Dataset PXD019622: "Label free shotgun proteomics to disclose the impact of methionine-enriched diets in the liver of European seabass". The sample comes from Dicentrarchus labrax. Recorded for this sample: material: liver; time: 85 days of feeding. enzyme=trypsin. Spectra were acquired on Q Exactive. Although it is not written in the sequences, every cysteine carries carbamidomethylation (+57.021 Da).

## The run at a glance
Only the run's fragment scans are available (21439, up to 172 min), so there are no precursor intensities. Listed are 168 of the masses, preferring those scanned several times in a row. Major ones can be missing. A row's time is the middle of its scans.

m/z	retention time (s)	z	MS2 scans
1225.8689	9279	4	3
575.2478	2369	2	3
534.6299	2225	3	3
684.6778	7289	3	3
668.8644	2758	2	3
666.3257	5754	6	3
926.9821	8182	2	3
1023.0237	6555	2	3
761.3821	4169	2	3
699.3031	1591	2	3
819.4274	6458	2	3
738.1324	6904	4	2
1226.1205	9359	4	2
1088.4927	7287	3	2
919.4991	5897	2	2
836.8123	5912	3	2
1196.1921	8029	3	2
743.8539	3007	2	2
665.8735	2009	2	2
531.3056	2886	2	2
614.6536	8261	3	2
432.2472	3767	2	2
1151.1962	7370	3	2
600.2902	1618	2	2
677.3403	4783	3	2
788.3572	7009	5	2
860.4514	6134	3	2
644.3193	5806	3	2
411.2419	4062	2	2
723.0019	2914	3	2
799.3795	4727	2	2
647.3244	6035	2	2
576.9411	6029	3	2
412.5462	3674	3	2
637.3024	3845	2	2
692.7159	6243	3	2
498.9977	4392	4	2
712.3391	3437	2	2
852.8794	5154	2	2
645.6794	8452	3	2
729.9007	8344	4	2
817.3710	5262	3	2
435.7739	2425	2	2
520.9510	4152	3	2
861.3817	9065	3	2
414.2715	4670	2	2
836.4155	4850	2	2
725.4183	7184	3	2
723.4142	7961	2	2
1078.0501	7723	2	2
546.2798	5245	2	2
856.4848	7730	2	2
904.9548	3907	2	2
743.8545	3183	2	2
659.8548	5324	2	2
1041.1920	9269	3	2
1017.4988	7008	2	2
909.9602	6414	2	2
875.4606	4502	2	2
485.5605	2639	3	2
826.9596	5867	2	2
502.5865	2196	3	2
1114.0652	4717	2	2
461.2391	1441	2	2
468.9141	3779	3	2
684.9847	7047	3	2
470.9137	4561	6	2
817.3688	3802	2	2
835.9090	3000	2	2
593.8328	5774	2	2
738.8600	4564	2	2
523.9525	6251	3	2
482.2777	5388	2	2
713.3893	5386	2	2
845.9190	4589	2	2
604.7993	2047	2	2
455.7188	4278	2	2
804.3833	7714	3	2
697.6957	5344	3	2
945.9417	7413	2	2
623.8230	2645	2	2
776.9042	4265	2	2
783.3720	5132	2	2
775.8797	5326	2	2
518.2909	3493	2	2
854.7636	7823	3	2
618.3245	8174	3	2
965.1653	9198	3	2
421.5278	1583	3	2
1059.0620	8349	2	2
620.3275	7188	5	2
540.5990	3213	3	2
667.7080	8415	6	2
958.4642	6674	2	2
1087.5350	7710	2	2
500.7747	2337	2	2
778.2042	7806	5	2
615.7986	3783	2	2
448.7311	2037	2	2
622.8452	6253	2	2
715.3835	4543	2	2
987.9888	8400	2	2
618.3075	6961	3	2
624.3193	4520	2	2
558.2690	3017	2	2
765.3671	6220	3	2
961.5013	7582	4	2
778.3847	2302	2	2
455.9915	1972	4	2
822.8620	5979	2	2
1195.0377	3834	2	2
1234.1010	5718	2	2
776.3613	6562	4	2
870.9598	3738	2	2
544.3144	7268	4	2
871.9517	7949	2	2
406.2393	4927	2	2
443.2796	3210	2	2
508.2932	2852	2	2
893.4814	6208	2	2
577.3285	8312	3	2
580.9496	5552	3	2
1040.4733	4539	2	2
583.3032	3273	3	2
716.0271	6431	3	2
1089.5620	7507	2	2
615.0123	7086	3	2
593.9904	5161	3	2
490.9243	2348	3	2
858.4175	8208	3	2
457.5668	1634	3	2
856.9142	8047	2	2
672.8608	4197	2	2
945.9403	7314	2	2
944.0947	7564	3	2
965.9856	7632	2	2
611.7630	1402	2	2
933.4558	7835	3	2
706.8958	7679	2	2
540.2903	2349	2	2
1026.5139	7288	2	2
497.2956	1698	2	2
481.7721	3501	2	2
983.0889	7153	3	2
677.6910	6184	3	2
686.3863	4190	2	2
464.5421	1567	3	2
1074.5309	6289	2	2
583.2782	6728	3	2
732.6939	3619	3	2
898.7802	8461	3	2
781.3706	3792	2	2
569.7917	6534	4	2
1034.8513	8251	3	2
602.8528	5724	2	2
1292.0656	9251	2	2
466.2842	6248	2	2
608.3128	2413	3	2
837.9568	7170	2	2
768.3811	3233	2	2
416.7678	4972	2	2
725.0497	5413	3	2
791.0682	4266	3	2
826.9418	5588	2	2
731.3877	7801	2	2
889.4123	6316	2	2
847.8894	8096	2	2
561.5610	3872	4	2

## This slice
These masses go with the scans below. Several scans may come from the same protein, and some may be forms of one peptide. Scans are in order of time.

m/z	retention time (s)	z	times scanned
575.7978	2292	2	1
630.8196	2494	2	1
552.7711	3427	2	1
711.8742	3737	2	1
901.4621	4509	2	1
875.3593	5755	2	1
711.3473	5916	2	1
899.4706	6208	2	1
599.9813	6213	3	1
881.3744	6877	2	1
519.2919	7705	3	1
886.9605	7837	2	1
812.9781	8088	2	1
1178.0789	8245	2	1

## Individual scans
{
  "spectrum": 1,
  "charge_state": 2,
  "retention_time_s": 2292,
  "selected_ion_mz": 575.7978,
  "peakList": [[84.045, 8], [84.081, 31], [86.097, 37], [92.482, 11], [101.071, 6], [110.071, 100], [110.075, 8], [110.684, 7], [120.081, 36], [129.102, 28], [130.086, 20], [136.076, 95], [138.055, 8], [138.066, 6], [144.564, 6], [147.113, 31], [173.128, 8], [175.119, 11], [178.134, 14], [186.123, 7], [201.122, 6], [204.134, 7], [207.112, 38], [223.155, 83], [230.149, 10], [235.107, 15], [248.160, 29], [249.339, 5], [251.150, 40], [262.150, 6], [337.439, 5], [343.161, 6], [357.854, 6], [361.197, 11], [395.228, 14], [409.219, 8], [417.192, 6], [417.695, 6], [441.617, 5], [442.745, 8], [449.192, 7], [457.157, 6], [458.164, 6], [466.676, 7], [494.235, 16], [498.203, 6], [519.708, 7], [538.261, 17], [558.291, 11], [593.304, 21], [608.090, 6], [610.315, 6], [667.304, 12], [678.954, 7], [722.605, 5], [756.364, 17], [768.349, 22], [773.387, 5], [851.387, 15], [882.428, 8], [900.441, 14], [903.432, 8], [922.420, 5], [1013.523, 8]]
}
Peptide candidates:
#1 HIQDVYFTK	0.99
Protein: Collagen type VI alpha 3 chain (A0A8C4H2E7)
Marked peaks: 147.113 = y1, 248.160 = y2, 395.228 = y3, 558.291 = y4, 900.441 = y7, 1013.523 = y8, 251.150 = b2, 494.235 = b4, 593.304 = b5, 756.364 = b6, 903.432 = b7, 129.102 = y1-H2O, 130.086 = y1-NH3, 230.149 = y2-H2O, 882.428 = y7-H2O, 361.197 = b3-H2O, 223.155 = a2, 343.161 = int(QDV), 84.045 = imm(Q-NH3), 84.081 = imm(K-NH3), 86.097 = imm(L/I), 101.071 = imm(Q), 110.071 = imm(H), 120.081 = imm(F), 136.076 = imm(Y)

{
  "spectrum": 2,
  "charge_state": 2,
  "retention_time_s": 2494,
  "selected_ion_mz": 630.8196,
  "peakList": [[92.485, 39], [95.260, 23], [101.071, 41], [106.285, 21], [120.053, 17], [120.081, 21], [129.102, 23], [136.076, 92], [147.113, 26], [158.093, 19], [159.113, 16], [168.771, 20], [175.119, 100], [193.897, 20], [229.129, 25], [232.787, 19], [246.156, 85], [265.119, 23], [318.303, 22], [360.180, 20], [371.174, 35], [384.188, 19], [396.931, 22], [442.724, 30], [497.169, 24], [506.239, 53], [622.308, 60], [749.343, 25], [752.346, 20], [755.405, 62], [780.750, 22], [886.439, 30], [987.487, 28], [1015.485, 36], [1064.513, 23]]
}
Peptide candidates:
#1 RLQIEDMEAR	0.90
Protein: NADH dehydrogenase [ubiquinone] 1 alpha subcomplex subunit 13 (ndufa13, A0A8P4K6F6)
Marked peaks: 175.119 = y1, 246.156 = y2, 506.239 = y4, 755.405 = b6, 886.439 = b7, 1015.485 = b8, 158.093 = y1-NH3, 229.129 = y2-NH3, 987.487 = a8, 622.308 = precursor-NH3^2+, 101.071 = imm(Q)

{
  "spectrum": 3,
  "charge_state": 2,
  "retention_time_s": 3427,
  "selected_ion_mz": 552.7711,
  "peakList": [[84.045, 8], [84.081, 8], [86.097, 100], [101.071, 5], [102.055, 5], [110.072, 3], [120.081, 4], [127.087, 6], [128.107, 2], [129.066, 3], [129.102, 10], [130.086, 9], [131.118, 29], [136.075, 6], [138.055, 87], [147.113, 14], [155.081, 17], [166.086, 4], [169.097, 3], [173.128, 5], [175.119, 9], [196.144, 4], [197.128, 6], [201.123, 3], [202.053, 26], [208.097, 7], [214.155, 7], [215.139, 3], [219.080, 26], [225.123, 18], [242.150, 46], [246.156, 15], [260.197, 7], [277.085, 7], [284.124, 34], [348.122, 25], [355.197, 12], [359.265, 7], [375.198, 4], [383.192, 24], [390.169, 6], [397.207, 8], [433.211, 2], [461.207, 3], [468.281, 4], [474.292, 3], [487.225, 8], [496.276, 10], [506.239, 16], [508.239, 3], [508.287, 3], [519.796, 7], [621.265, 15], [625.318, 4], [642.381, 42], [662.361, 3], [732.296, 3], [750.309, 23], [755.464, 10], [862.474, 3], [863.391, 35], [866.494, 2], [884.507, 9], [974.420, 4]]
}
Against scan 2, this peptide measures about 156.10 Da lighter. Shared peaks include scan 2's y1, y2 and y4.
Peptide candidates:
#1 LQIEDMEAR	0.99
Protein: NADH dehydrogenase [ubiquinone] 1 alpha subcomplex subunit 13 (ndufa13, A0A8P4K6F6)
Marked peaks: 175.119 = y1, 246.156 = y2, 375.198 = y3, 506.239 = y4, 621.265 = y5, 750.309 = y6, 863.391 = y7, 242.150 = b2, 732.296 = y6-H2O, 974.420 = y8-NH3, 487.225 = y8-H2O^2+, 225.123 = b2-NH3, 214.155 = a2, 84.045 = imm(E-H2O), 86.097 = imm(L/I), 101.071 = imm(Q), 102.055 = imm(E)
Probable co-eluting peptide: AM(+15.99)ELPADVIK (2+), giving 147.113 = y1, 219.080 = b2, 260.197 = y2, 348.122 = b3, 359.265 = y3, 461.207 = b4, 474.292 = y4, 642.381 = y6, 755.464 = y7, 884.507 = y8

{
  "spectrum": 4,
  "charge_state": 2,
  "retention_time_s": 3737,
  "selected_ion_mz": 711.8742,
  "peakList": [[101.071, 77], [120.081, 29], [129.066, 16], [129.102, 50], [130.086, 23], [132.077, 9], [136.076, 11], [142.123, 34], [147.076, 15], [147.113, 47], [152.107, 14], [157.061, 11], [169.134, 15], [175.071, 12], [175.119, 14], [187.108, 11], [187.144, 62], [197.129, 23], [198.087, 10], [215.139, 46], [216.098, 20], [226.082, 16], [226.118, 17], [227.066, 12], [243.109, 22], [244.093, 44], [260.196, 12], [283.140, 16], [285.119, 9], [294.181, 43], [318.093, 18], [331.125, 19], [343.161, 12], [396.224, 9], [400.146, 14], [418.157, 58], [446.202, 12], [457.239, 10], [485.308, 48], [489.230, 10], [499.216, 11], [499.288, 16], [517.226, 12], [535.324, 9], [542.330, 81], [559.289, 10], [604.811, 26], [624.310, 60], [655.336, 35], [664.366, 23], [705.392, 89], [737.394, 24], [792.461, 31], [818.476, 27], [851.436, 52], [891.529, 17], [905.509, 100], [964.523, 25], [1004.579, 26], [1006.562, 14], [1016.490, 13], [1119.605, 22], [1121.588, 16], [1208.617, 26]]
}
Peptide candidates:
#1 SSQDVSIYGPQLK with an M+1 precursor	0.90
Protein: Collagen type VI alpha 3 chain (A0A8C4H2E7)
Marked peaks: 147.113 = y1, 260.196 = y2, 485.308 = y4, 542.330 = y5, 705.392 = y6, 818.476 = y7, 905.509 = y8, 1004.579 = y9, 1119.605 = y10, 175.071 = b2, 418.157 = b4, 517.226 = b5, 129.102 = y1-H2O, 130.086 = y1-NH3, 157.061 = b2-H2O, 285.119 = b3-H2O, 400.146 = b4-H2O, 499.216 = b5-H2O, 147.076 = a2, 489.230 = a5, 283.140 = int(GPQ), 331.125 = int(SQD), 343.161 = int(QDV), 396.224 = int(GPQL), 446.202 = int(YGPQ), 101.071 = imm(Q), 136.076 = imm(Y)

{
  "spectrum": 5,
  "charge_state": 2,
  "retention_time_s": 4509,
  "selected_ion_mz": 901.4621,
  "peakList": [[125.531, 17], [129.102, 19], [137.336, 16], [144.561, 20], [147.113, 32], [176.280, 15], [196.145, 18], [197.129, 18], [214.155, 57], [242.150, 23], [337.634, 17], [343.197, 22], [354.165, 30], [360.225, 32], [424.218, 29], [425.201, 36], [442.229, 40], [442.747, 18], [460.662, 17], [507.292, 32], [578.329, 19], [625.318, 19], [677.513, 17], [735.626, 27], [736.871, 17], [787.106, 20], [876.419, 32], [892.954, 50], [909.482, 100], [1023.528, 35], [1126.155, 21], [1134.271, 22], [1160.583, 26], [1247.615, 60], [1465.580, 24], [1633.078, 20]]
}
Peptide candidates:
#1 QIEAISHNPSFAFNVK	0.99
Protein: Collagen type VI alpha 3 chain (A0A8C4H2E7)
Marked peaks: 147.113 = y1, 360.225 = y3, 507.292 = y4, 578.329 = y5, 909.482 = y8, 1023.528 = y9, 1160.583 = y10, 1247.615 = y11, 242.150 = b2, 442.229 = b4, 129.102 = y1-H2O, 354.165 = b3-NH3, 424.218 = b4-H2O, 425.201 = b4-NH3, 625.318 = b6-NH3, 876.419 = b8-NH3, 214.155 = a2, 343.197 = a3, 892.954 = precursor-NH3^2+

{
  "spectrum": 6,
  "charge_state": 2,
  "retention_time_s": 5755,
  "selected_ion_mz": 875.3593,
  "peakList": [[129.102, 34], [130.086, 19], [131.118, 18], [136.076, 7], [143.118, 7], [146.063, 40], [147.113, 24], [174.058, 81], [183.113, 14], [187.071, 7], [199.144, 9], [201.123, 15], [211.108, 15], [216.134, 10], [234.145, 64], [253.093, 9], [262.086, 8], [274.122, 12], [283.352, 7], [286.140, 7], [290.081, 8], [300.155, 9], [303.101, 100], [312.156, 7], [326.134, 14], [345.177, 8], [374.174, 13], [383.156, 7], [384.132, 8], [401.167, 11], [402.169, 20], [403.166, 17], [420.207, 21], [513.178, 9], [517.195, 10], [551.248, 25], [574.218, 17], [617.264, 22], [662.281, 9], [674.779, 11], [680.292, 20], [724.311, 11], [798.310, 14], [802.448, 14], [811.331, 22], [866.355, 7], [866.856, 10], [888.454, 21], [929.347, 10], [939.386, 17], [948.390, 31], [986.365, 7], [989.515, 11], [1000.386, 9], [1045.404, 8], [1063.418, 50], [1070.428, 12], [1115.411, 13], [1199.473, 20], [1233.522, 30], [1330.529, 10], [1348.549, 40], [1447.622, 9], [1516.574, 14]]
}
Peptide candidates:
#1 (+42.01)-MEVDGIDHMEMGESK	0.99
Protein: 26S proteasome regulatory subunit 8 (A0A8C4FC47)
Marked peaks: 147.113 = y1, 234.145 = y2, 420.207 = y4, 551.248 = y5, 680.292 = y6, 811.331 = y7, 948.390 = y8, 1063.418 = y9, 1233.522 = y11, 617.264 = y11^2+, 1348.549 = y12, 674.779 = y12^2+, 1447.622 = y13, 724.311 = y13^2+, 174.058 = b1, 303.101 = b2, 402.169 = b3, 517.195 = b4, 574.218 = b5, 939.386 = b8, 1070.428 = b9, 1199.473 = b10, 1516.574 = b13, 129.102 = y1-H2O, 130.086 = y1-NH3, 216.134 = y2-H2O, 345.177 = y3-H2O, 662.281 = y6-H2O, 1045.404 = y9-H2O, 146.063 = a1, 374.174 = a3, 866.355 = precursor-H2O^2+, 187.071 = int(GE), 253.093 = int(DH), 286.140 = int(DGI), 384.132 = int(DHM), 401.167 = int(EVDG), 513.178 = int(DHME), 866.856 = precursor-H2O^2+ isotope

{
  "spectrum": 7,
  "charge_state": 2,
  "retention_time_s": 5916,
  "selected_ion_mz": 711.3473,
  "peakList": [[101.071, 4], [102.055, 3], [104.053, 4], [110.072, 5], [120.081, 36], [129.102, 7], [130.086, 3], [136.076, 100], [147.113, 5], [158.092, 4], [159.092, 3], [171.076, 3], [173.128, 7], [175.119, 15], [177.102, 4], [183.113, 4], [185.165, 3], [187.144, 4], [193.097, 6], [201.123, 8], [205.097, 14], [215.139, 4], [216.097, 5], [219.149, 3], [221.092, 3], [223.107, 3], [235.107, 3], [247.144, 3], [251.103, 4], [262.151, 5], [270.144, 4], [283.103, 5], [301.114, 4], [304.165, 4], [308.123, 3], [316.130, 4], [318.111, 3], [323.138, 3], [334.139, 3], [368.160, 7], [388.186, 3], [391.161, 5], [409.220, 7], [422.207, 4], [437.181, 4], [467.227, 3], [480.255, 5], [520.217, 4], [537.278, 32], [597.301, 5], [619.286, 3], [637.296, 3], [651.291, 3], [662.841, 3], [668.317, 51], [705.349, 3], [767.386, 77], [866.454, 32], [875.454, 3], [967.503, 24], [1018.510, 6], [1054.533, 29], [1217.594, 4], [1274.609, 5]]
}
Peptide candidates: unidentified

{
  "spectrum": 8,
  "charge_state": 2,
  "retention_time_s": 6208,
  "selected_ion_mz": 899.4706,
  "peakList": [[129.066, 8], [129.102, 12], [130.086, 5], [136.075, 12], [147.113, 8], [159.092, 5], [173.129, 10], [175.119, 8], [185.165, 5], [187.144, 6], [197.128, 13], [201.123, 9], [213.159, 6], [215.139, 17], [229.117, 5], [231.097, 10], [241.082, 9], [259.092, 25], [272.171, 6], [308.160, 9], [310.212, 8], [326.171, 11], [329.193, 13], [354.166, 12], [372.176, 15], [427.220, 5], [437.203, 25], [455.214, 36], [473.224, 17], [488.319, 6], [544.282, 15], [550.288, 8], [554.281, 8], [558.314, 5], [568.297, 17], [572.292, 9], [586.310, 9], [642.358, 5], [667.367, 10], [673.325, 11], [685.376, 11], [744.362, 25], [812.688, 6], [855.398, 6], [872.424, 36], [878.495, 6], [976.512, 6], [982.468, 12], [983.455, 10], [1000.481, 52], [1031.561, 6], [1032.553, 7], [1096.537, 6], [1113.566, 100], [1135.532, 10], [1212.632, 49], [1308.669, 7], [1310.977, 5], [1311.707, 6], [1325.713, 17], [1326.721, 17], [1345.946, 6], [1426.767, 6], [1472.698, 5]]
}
Peptide candidates:
#1 EELTLVLQQAESQGPR	0.99
Protein: Collagen type VI alpha 3 chain (A0A8C4H2E7)
Marked peaks: 175.119 = y1, 272.171 = y2, 329.193 = y3, 544.282 = y5, 673.325 = y6, 744.362 = y7, 872.424 = y8, 1000.481 = y9, 1113.566 = y10, 1212.632 = y11, 1325.713 = y12, 1426.767 = y13, 259.092 = b2, 372.176 = b3, 473.224 = b4, 586.310 = b5, 685.376 = b6, 855.398 = y8-NH3, 982.468 = y9-H2O, 983.455 = y9-NH3, 1096.537 = y10-NH3, 241.082 = b2-H2O, 354.166 = b3-H2O, 455.214 = b4-H2O, 568.297 = b5-H2O, 667.367 = b6-H2O, 231.097 = a2, 558.314 = a5, 185.165 = int(LV-CO), 187.144 = int(LT-CO), 197.128 = int(LT-H2O), 213.159 = int(LV), 215.139 = int(LT), 1326.721 = y12 isotope

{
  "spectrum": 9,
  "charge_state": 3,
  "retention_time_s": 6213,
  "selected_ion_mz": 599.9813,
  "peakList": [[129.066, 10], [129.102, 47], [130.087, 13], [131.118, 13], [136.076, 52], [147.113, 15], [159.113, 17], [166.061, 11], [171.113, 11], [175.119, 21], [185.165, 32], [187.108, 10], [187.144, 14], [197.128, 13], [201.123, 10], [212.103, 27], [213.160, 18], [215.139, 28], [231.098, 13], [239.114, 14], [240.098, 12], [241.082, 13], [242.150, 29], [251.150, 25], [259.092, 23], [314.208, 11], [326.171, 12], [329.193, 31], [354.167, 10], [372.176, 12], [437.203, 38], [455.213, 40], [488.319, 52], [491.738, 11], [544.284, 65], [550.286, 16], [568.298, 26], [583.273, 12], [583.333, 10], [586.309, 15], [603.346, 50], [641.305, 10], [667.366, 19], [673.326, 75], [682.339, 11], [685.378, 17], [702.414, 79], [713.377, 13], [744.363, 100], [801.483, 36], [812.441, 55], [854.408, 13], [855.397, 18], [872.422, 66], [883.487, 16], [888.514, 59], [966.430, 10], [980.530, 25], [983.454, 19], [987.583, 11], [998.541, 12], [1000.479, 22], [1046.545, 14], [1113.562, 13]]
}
Same neutral mass as scan 8, at another charge and at about the same time. Shared peaks include scan 8's y1, y3, y5, y6, y7, y8, y9 and y10.
Peptide candidates:
#1 EELTLVLQQAESQGPR	0.99
Protein: Collagen type VI alpha 3 chain (A0A8C4H2E7)
Marked peaks: 175.119 = y1, 329.193 = y3, 544.284 = y5, 673.326 = y6, 744.363 = y7, 872.422 = y8, 1000.479 = y9, 1113.562 = y10, 259.092 = b2, 372.176 = b3, 586.309 = b5, 685.378 = b6, 854.408 = y8-H2O, 855.397 = y8-NH3, 983.454 = y9-NH3, 491.738 = y9-H2O^2+, 241.082 = b2-H2O, 354.167 = b3-H2O, 455.213 = b4-H2O, 568.298 = b5-H2O, 667.366 = b6-H2O, 231.098 = a2, 314.208 = int(TLV)

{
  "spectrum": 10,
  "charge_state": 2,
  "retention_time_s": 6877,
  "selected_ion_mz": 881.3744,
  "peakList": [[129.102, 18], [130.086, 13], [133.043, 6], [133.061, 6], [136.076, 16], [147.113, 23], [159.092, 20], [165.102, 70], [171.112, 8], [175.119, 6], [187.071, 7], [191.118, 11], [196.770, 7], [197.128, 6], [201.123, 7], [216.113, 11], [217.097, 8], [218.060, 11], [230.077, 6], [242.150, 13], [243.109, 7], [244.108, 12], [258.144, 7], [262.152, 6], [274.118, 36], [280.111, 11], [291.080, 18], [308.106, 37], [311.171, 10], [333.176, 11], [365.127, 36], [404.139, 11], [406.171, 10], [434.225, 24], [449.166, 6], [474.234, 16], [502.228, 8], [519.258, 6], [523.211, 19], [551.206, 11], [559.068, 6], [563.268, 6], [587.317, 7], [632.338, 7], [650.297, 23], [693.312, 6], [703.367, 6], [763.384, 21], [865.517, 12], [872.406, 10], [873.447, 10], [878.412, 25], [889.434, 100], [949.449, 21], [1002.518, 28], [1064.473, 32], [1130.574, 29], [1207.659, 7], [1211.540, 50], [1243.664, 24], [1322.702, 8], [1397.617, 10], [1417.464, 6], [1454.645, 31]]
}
Peptide candidates: unknown

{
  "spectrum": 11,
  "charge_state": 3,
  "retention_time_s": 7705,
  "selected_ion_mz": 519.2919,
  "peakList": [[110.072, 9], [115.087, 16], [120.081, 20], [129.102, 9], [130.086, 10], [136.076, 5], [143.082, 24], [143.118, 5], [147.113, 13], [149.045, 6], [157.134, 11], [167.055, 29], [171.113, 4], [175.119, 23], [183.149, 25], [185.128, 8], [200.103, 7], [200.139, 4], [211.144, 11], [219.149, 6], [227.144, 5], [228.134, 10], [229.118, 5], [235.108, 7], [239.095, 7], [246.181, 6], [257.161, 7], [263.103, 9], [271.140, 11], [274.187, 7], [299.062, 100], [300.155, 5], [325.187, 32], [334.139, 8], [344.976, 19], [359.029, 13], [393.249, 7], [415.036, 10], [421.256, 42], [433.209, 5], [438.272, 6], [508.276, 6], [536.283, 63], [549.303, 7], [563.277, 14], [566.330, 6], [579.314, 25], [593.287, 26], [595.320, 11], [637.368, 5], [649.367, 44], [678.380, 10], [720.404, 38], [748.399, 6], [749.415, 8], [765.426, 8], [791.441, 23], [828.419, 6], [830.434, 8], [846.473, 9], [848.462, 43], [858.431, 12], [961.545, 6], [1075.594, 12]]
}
Peptide candidates:
#1 AAQPINLGAALDFVR	0.99
Protein: Collagen type VI alpha 3 chain (A0A8C4H2E7)
Marked peaks: 175.119 = y1, 274.187 = y2, 421.256 = y3, 536.283 = y4, 649.367 = y5, 325.187 = y5^2+, 720.404 = y6, 791.441 = y7, 848.462 = y8, 961.545 = y9, 1075.594 = y10, 143.082 = b2, 271.140 = b3, 595.320 = b6, 765.426 = b8, 257.161 = y2-NH3, 748.399 = b8-NH3, 115.087 = a2, 143.118 = int(LG-CO), 157.134 = int(AL-CO), 171.113 = int(LG), 183.149 = int(PI-CO), 185.128 = int(AL), 200.103 = int(AQ), 200.139 = int(IN-CO), 211.144 = int(PI), 228.134 = int(IN), 229.118 = int(LD), 235.108 = int(DF-CO), 263.103 = int(DF), 300.155 = int(ALD), 438.272 = int(PINL), 566.330 = int(PINLGA), 120.081 = imm(F)

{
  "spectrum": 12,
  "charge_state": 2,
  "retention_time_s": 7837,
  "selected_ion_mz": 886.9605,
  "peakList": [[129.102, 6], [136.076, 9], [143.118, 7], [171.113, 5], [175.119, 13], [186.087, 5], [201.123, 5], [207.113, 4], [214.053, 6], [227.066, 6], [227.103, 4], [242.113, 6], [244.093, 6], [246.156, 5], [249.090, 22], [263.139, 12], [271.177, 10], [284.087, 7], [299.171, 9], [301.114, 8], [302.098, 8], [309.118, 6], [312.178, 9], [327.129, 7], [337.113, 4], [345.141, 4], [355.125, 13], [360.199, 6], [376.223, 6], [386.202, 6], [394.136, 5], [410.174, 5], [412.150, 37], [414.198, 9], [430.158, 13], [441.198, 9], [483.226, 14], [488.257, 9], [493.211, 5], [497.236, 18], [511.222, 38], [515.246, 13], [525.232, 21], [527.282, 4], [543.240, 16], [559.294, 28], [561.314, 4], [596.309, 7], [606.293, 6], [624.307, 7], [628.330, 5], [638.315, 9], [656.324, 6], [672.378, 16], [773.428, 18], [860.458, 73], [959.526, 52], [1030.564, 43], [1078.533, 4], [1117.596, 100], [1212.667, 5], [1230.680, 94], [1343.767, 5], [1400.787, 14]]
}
Peptide candidates:
#1 EDGAGILSAVSTIAQNAR	0.99
Protein: NADH-ubiquinone oxidoreductase 75 kDa subunit, mitochondrial (A0A8C4P134)
Marked peaks: 175.119 = y1, 246.156 = y2, 360.199 = y3, 488.257 = y4, 559.294 = y5, 672.378 = y6, 773.428 = y7, 860.458 = y8, 959.526 = y9, 1030.564 = y10, 1117.596 = y11, 1230.680 = y12, 1343.767 = y13, 1400.787 = y14, 302.098 = b3, 430.158 = b5, 543.240 = b6, 656.324 = b7, 1212.667 = y12-H2O, 227.066 = b2-H2O, 284.087 = b3-H2O, 355.125 = b4-H2O, 412.150 = b5-H2O, 525.232 = b6-H2O, 638.315 = b7-H2O, 515.246 = a6, 628.330 = a7, 143.118 = int(GI-CO), 171.113 = int(GI), 186.087 = int(NA), 201.123 = int(LS), 244.093 = int(DGA), 299.171 = int(GAGI), 301.114 = int(DGAG)

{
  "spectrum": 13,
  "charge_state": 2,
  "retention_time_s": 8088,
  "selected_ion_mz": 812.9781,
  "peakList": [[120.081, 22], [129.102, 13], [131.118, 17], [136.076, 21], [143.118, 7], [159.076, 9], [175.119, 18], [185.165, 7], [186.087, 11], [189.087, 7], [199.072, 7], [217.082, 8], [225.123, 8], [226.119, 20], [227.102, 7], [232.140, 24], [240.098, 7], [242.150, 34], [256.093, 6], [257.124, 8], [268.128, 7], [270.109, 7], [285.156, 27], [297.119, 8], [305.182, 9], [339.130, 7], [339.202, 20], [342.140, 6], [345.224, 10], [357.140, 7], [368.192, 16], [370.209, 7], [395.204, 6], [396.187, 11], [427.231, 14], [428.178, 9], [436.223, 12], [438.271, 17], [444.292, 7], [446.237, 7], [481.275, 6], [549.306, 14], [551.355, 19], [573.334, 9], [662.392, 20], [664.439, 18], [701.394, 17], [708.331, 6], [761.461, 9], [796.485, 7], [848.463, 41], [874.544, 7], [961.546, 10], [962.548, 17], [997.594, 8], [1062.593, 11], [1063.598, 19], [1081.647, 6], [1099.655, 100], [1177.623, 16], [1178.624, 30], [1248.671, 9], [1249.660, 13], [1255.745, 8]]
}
Peptide candidates:
#1 IQQGVPQLVLLMTGK	0.99
Protein: Collagen type VI alpha 3 chain (A0A8C4H2E7)
Marked peaks: 305.182 = y3, 436.223 = y4, 549.306 = y5, 662.392 = y6, 761.461 = y7, 874.544 = y8, 1099.655 = y10, 1255.745 = y12, 242.150 = b2, 370.209 = b3, 427.231 = b4, 129.102 = y1-H2O, 1081.647 = y10-H2O, 225.123 = b2-NH3, 285.156 = int(QGV), 339.202 = int(PQL), 438.271 = int(VPQL), 551.355 = int(PQLVL), 664.439 = int(PQLVLL)

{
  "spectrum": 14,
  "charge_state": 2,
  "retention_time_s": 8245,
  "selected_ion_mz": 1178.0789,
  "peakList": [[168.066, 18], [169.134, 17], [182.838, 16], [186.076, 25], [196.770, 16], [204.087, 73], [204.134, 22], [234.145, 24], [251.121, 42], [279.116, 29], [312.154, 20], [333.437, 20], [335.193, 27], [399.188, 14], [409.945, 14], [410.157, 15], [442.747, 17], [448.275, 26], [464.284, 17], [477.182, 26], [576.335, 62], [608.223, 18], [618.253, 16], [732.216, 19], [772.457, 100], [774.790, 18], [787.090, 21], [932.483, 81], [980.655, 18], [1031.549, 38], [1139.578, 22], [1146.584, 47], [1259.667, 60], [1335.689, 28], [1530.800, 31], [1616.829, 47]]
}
Peptide candidates:
#1 MFMSELSGNVIDVCPVGALTSK	0.99
Protein: NADH-ubiquinone oxidoreductase 75 kDa subunit, mitochondrial (A0A8C4P134)
Marked peaks: 234.145 = y2, 335.193 = y3, 448.275 = y4, 576.335 = y6, 772.457 = y8, 932.483 = y9, 1031.549 = y10, 1146.584 = y11, 1259.667 = y12, 1616.829 = y16, 279.116 = b2, 410.157 = b3, 608.223 = b5-H2O, 251.121 = a2

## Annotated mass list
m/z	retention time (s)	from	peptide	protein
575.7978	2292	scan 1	HIQDVYFTK	Collagen type VI alpha 3 chain (A0A8C4H2E7)
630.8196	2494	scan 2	RLQIEDMEAR	ndufa13
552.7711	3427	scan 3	LQIEDMEAR	ndufa13
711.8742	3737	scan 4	SSQDVSIYGPQLK with an M+1 precursor	Collagen type VI alpha 3 chain (A0A8C4H2E7)
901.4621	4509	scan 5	QIEAISHNPSFAFNVK	Collagen type VI alpha 3 chain (A0A8C4H2E7)
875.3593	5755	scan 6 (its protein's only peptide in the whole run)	(+42.01)-MEVDGIDHMEMGESK	26S proteasome regulatory subunit 8 (A0A8C4FC47) (rests on one peptide)
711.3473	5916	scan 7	unassigned	-
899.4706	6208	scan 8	EELTLVLQQAESQGPR	Collagen type VI alpha 3 chain (A0A8C4H2E7)
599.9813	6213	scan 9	EELTLVLQQAESQGPR	Collagen type VI alpha 3 chain (A0A8C4H2E7)
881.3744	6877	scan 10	unassigned	-
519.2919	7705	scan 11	AAQPINLGAALDFVR	Collagen type VI alpha 3 chain (A0A8C4H2E7)
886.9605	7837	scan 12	EDGAGILSAVSTIAQNAR	NADH-ubiquinone oxidoreductase 75 kDa subunit, mitochondrial (A0A8C4P134)
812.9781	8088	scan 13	IQQGVPQLVLLMTGK	Collagen type VI alpha 3 chain (A0A8C4H2E7)
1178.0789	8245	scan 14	MFMSELSGNVIDVCPVGALTSK	NADH-ubiquinone oxidoreductase 75 kDa subunit, mitochondrial (A0A8C4P134)

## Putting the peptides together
- Scans 1, 4, 5, 8, 9, 11 and 13: 6 peptides of Collagen type VI alpha 3 chain (A0A8C4H2E7). These scans cover residues 307-321, 333-347, 784-799, 820-835, 1363-1375 and 1537-1545 of its 2961 residues.
- Scans 2 and 3: 2 peptides of NADH dehydrogenase [ubiquinone] 1 alpha subcomplex subunit 13 (ndufa13, A0A8P4K6F6). These scans cover residues 59-68 of its 144 residues.
- Scans 12 and 14: 2 peptides of NADH-ubiquinone oxidoreductase 75 kDa subunit, mitochondrial (A0A8C4P134). These scans cover residues 230-251 and 501-518 of its 745 residues.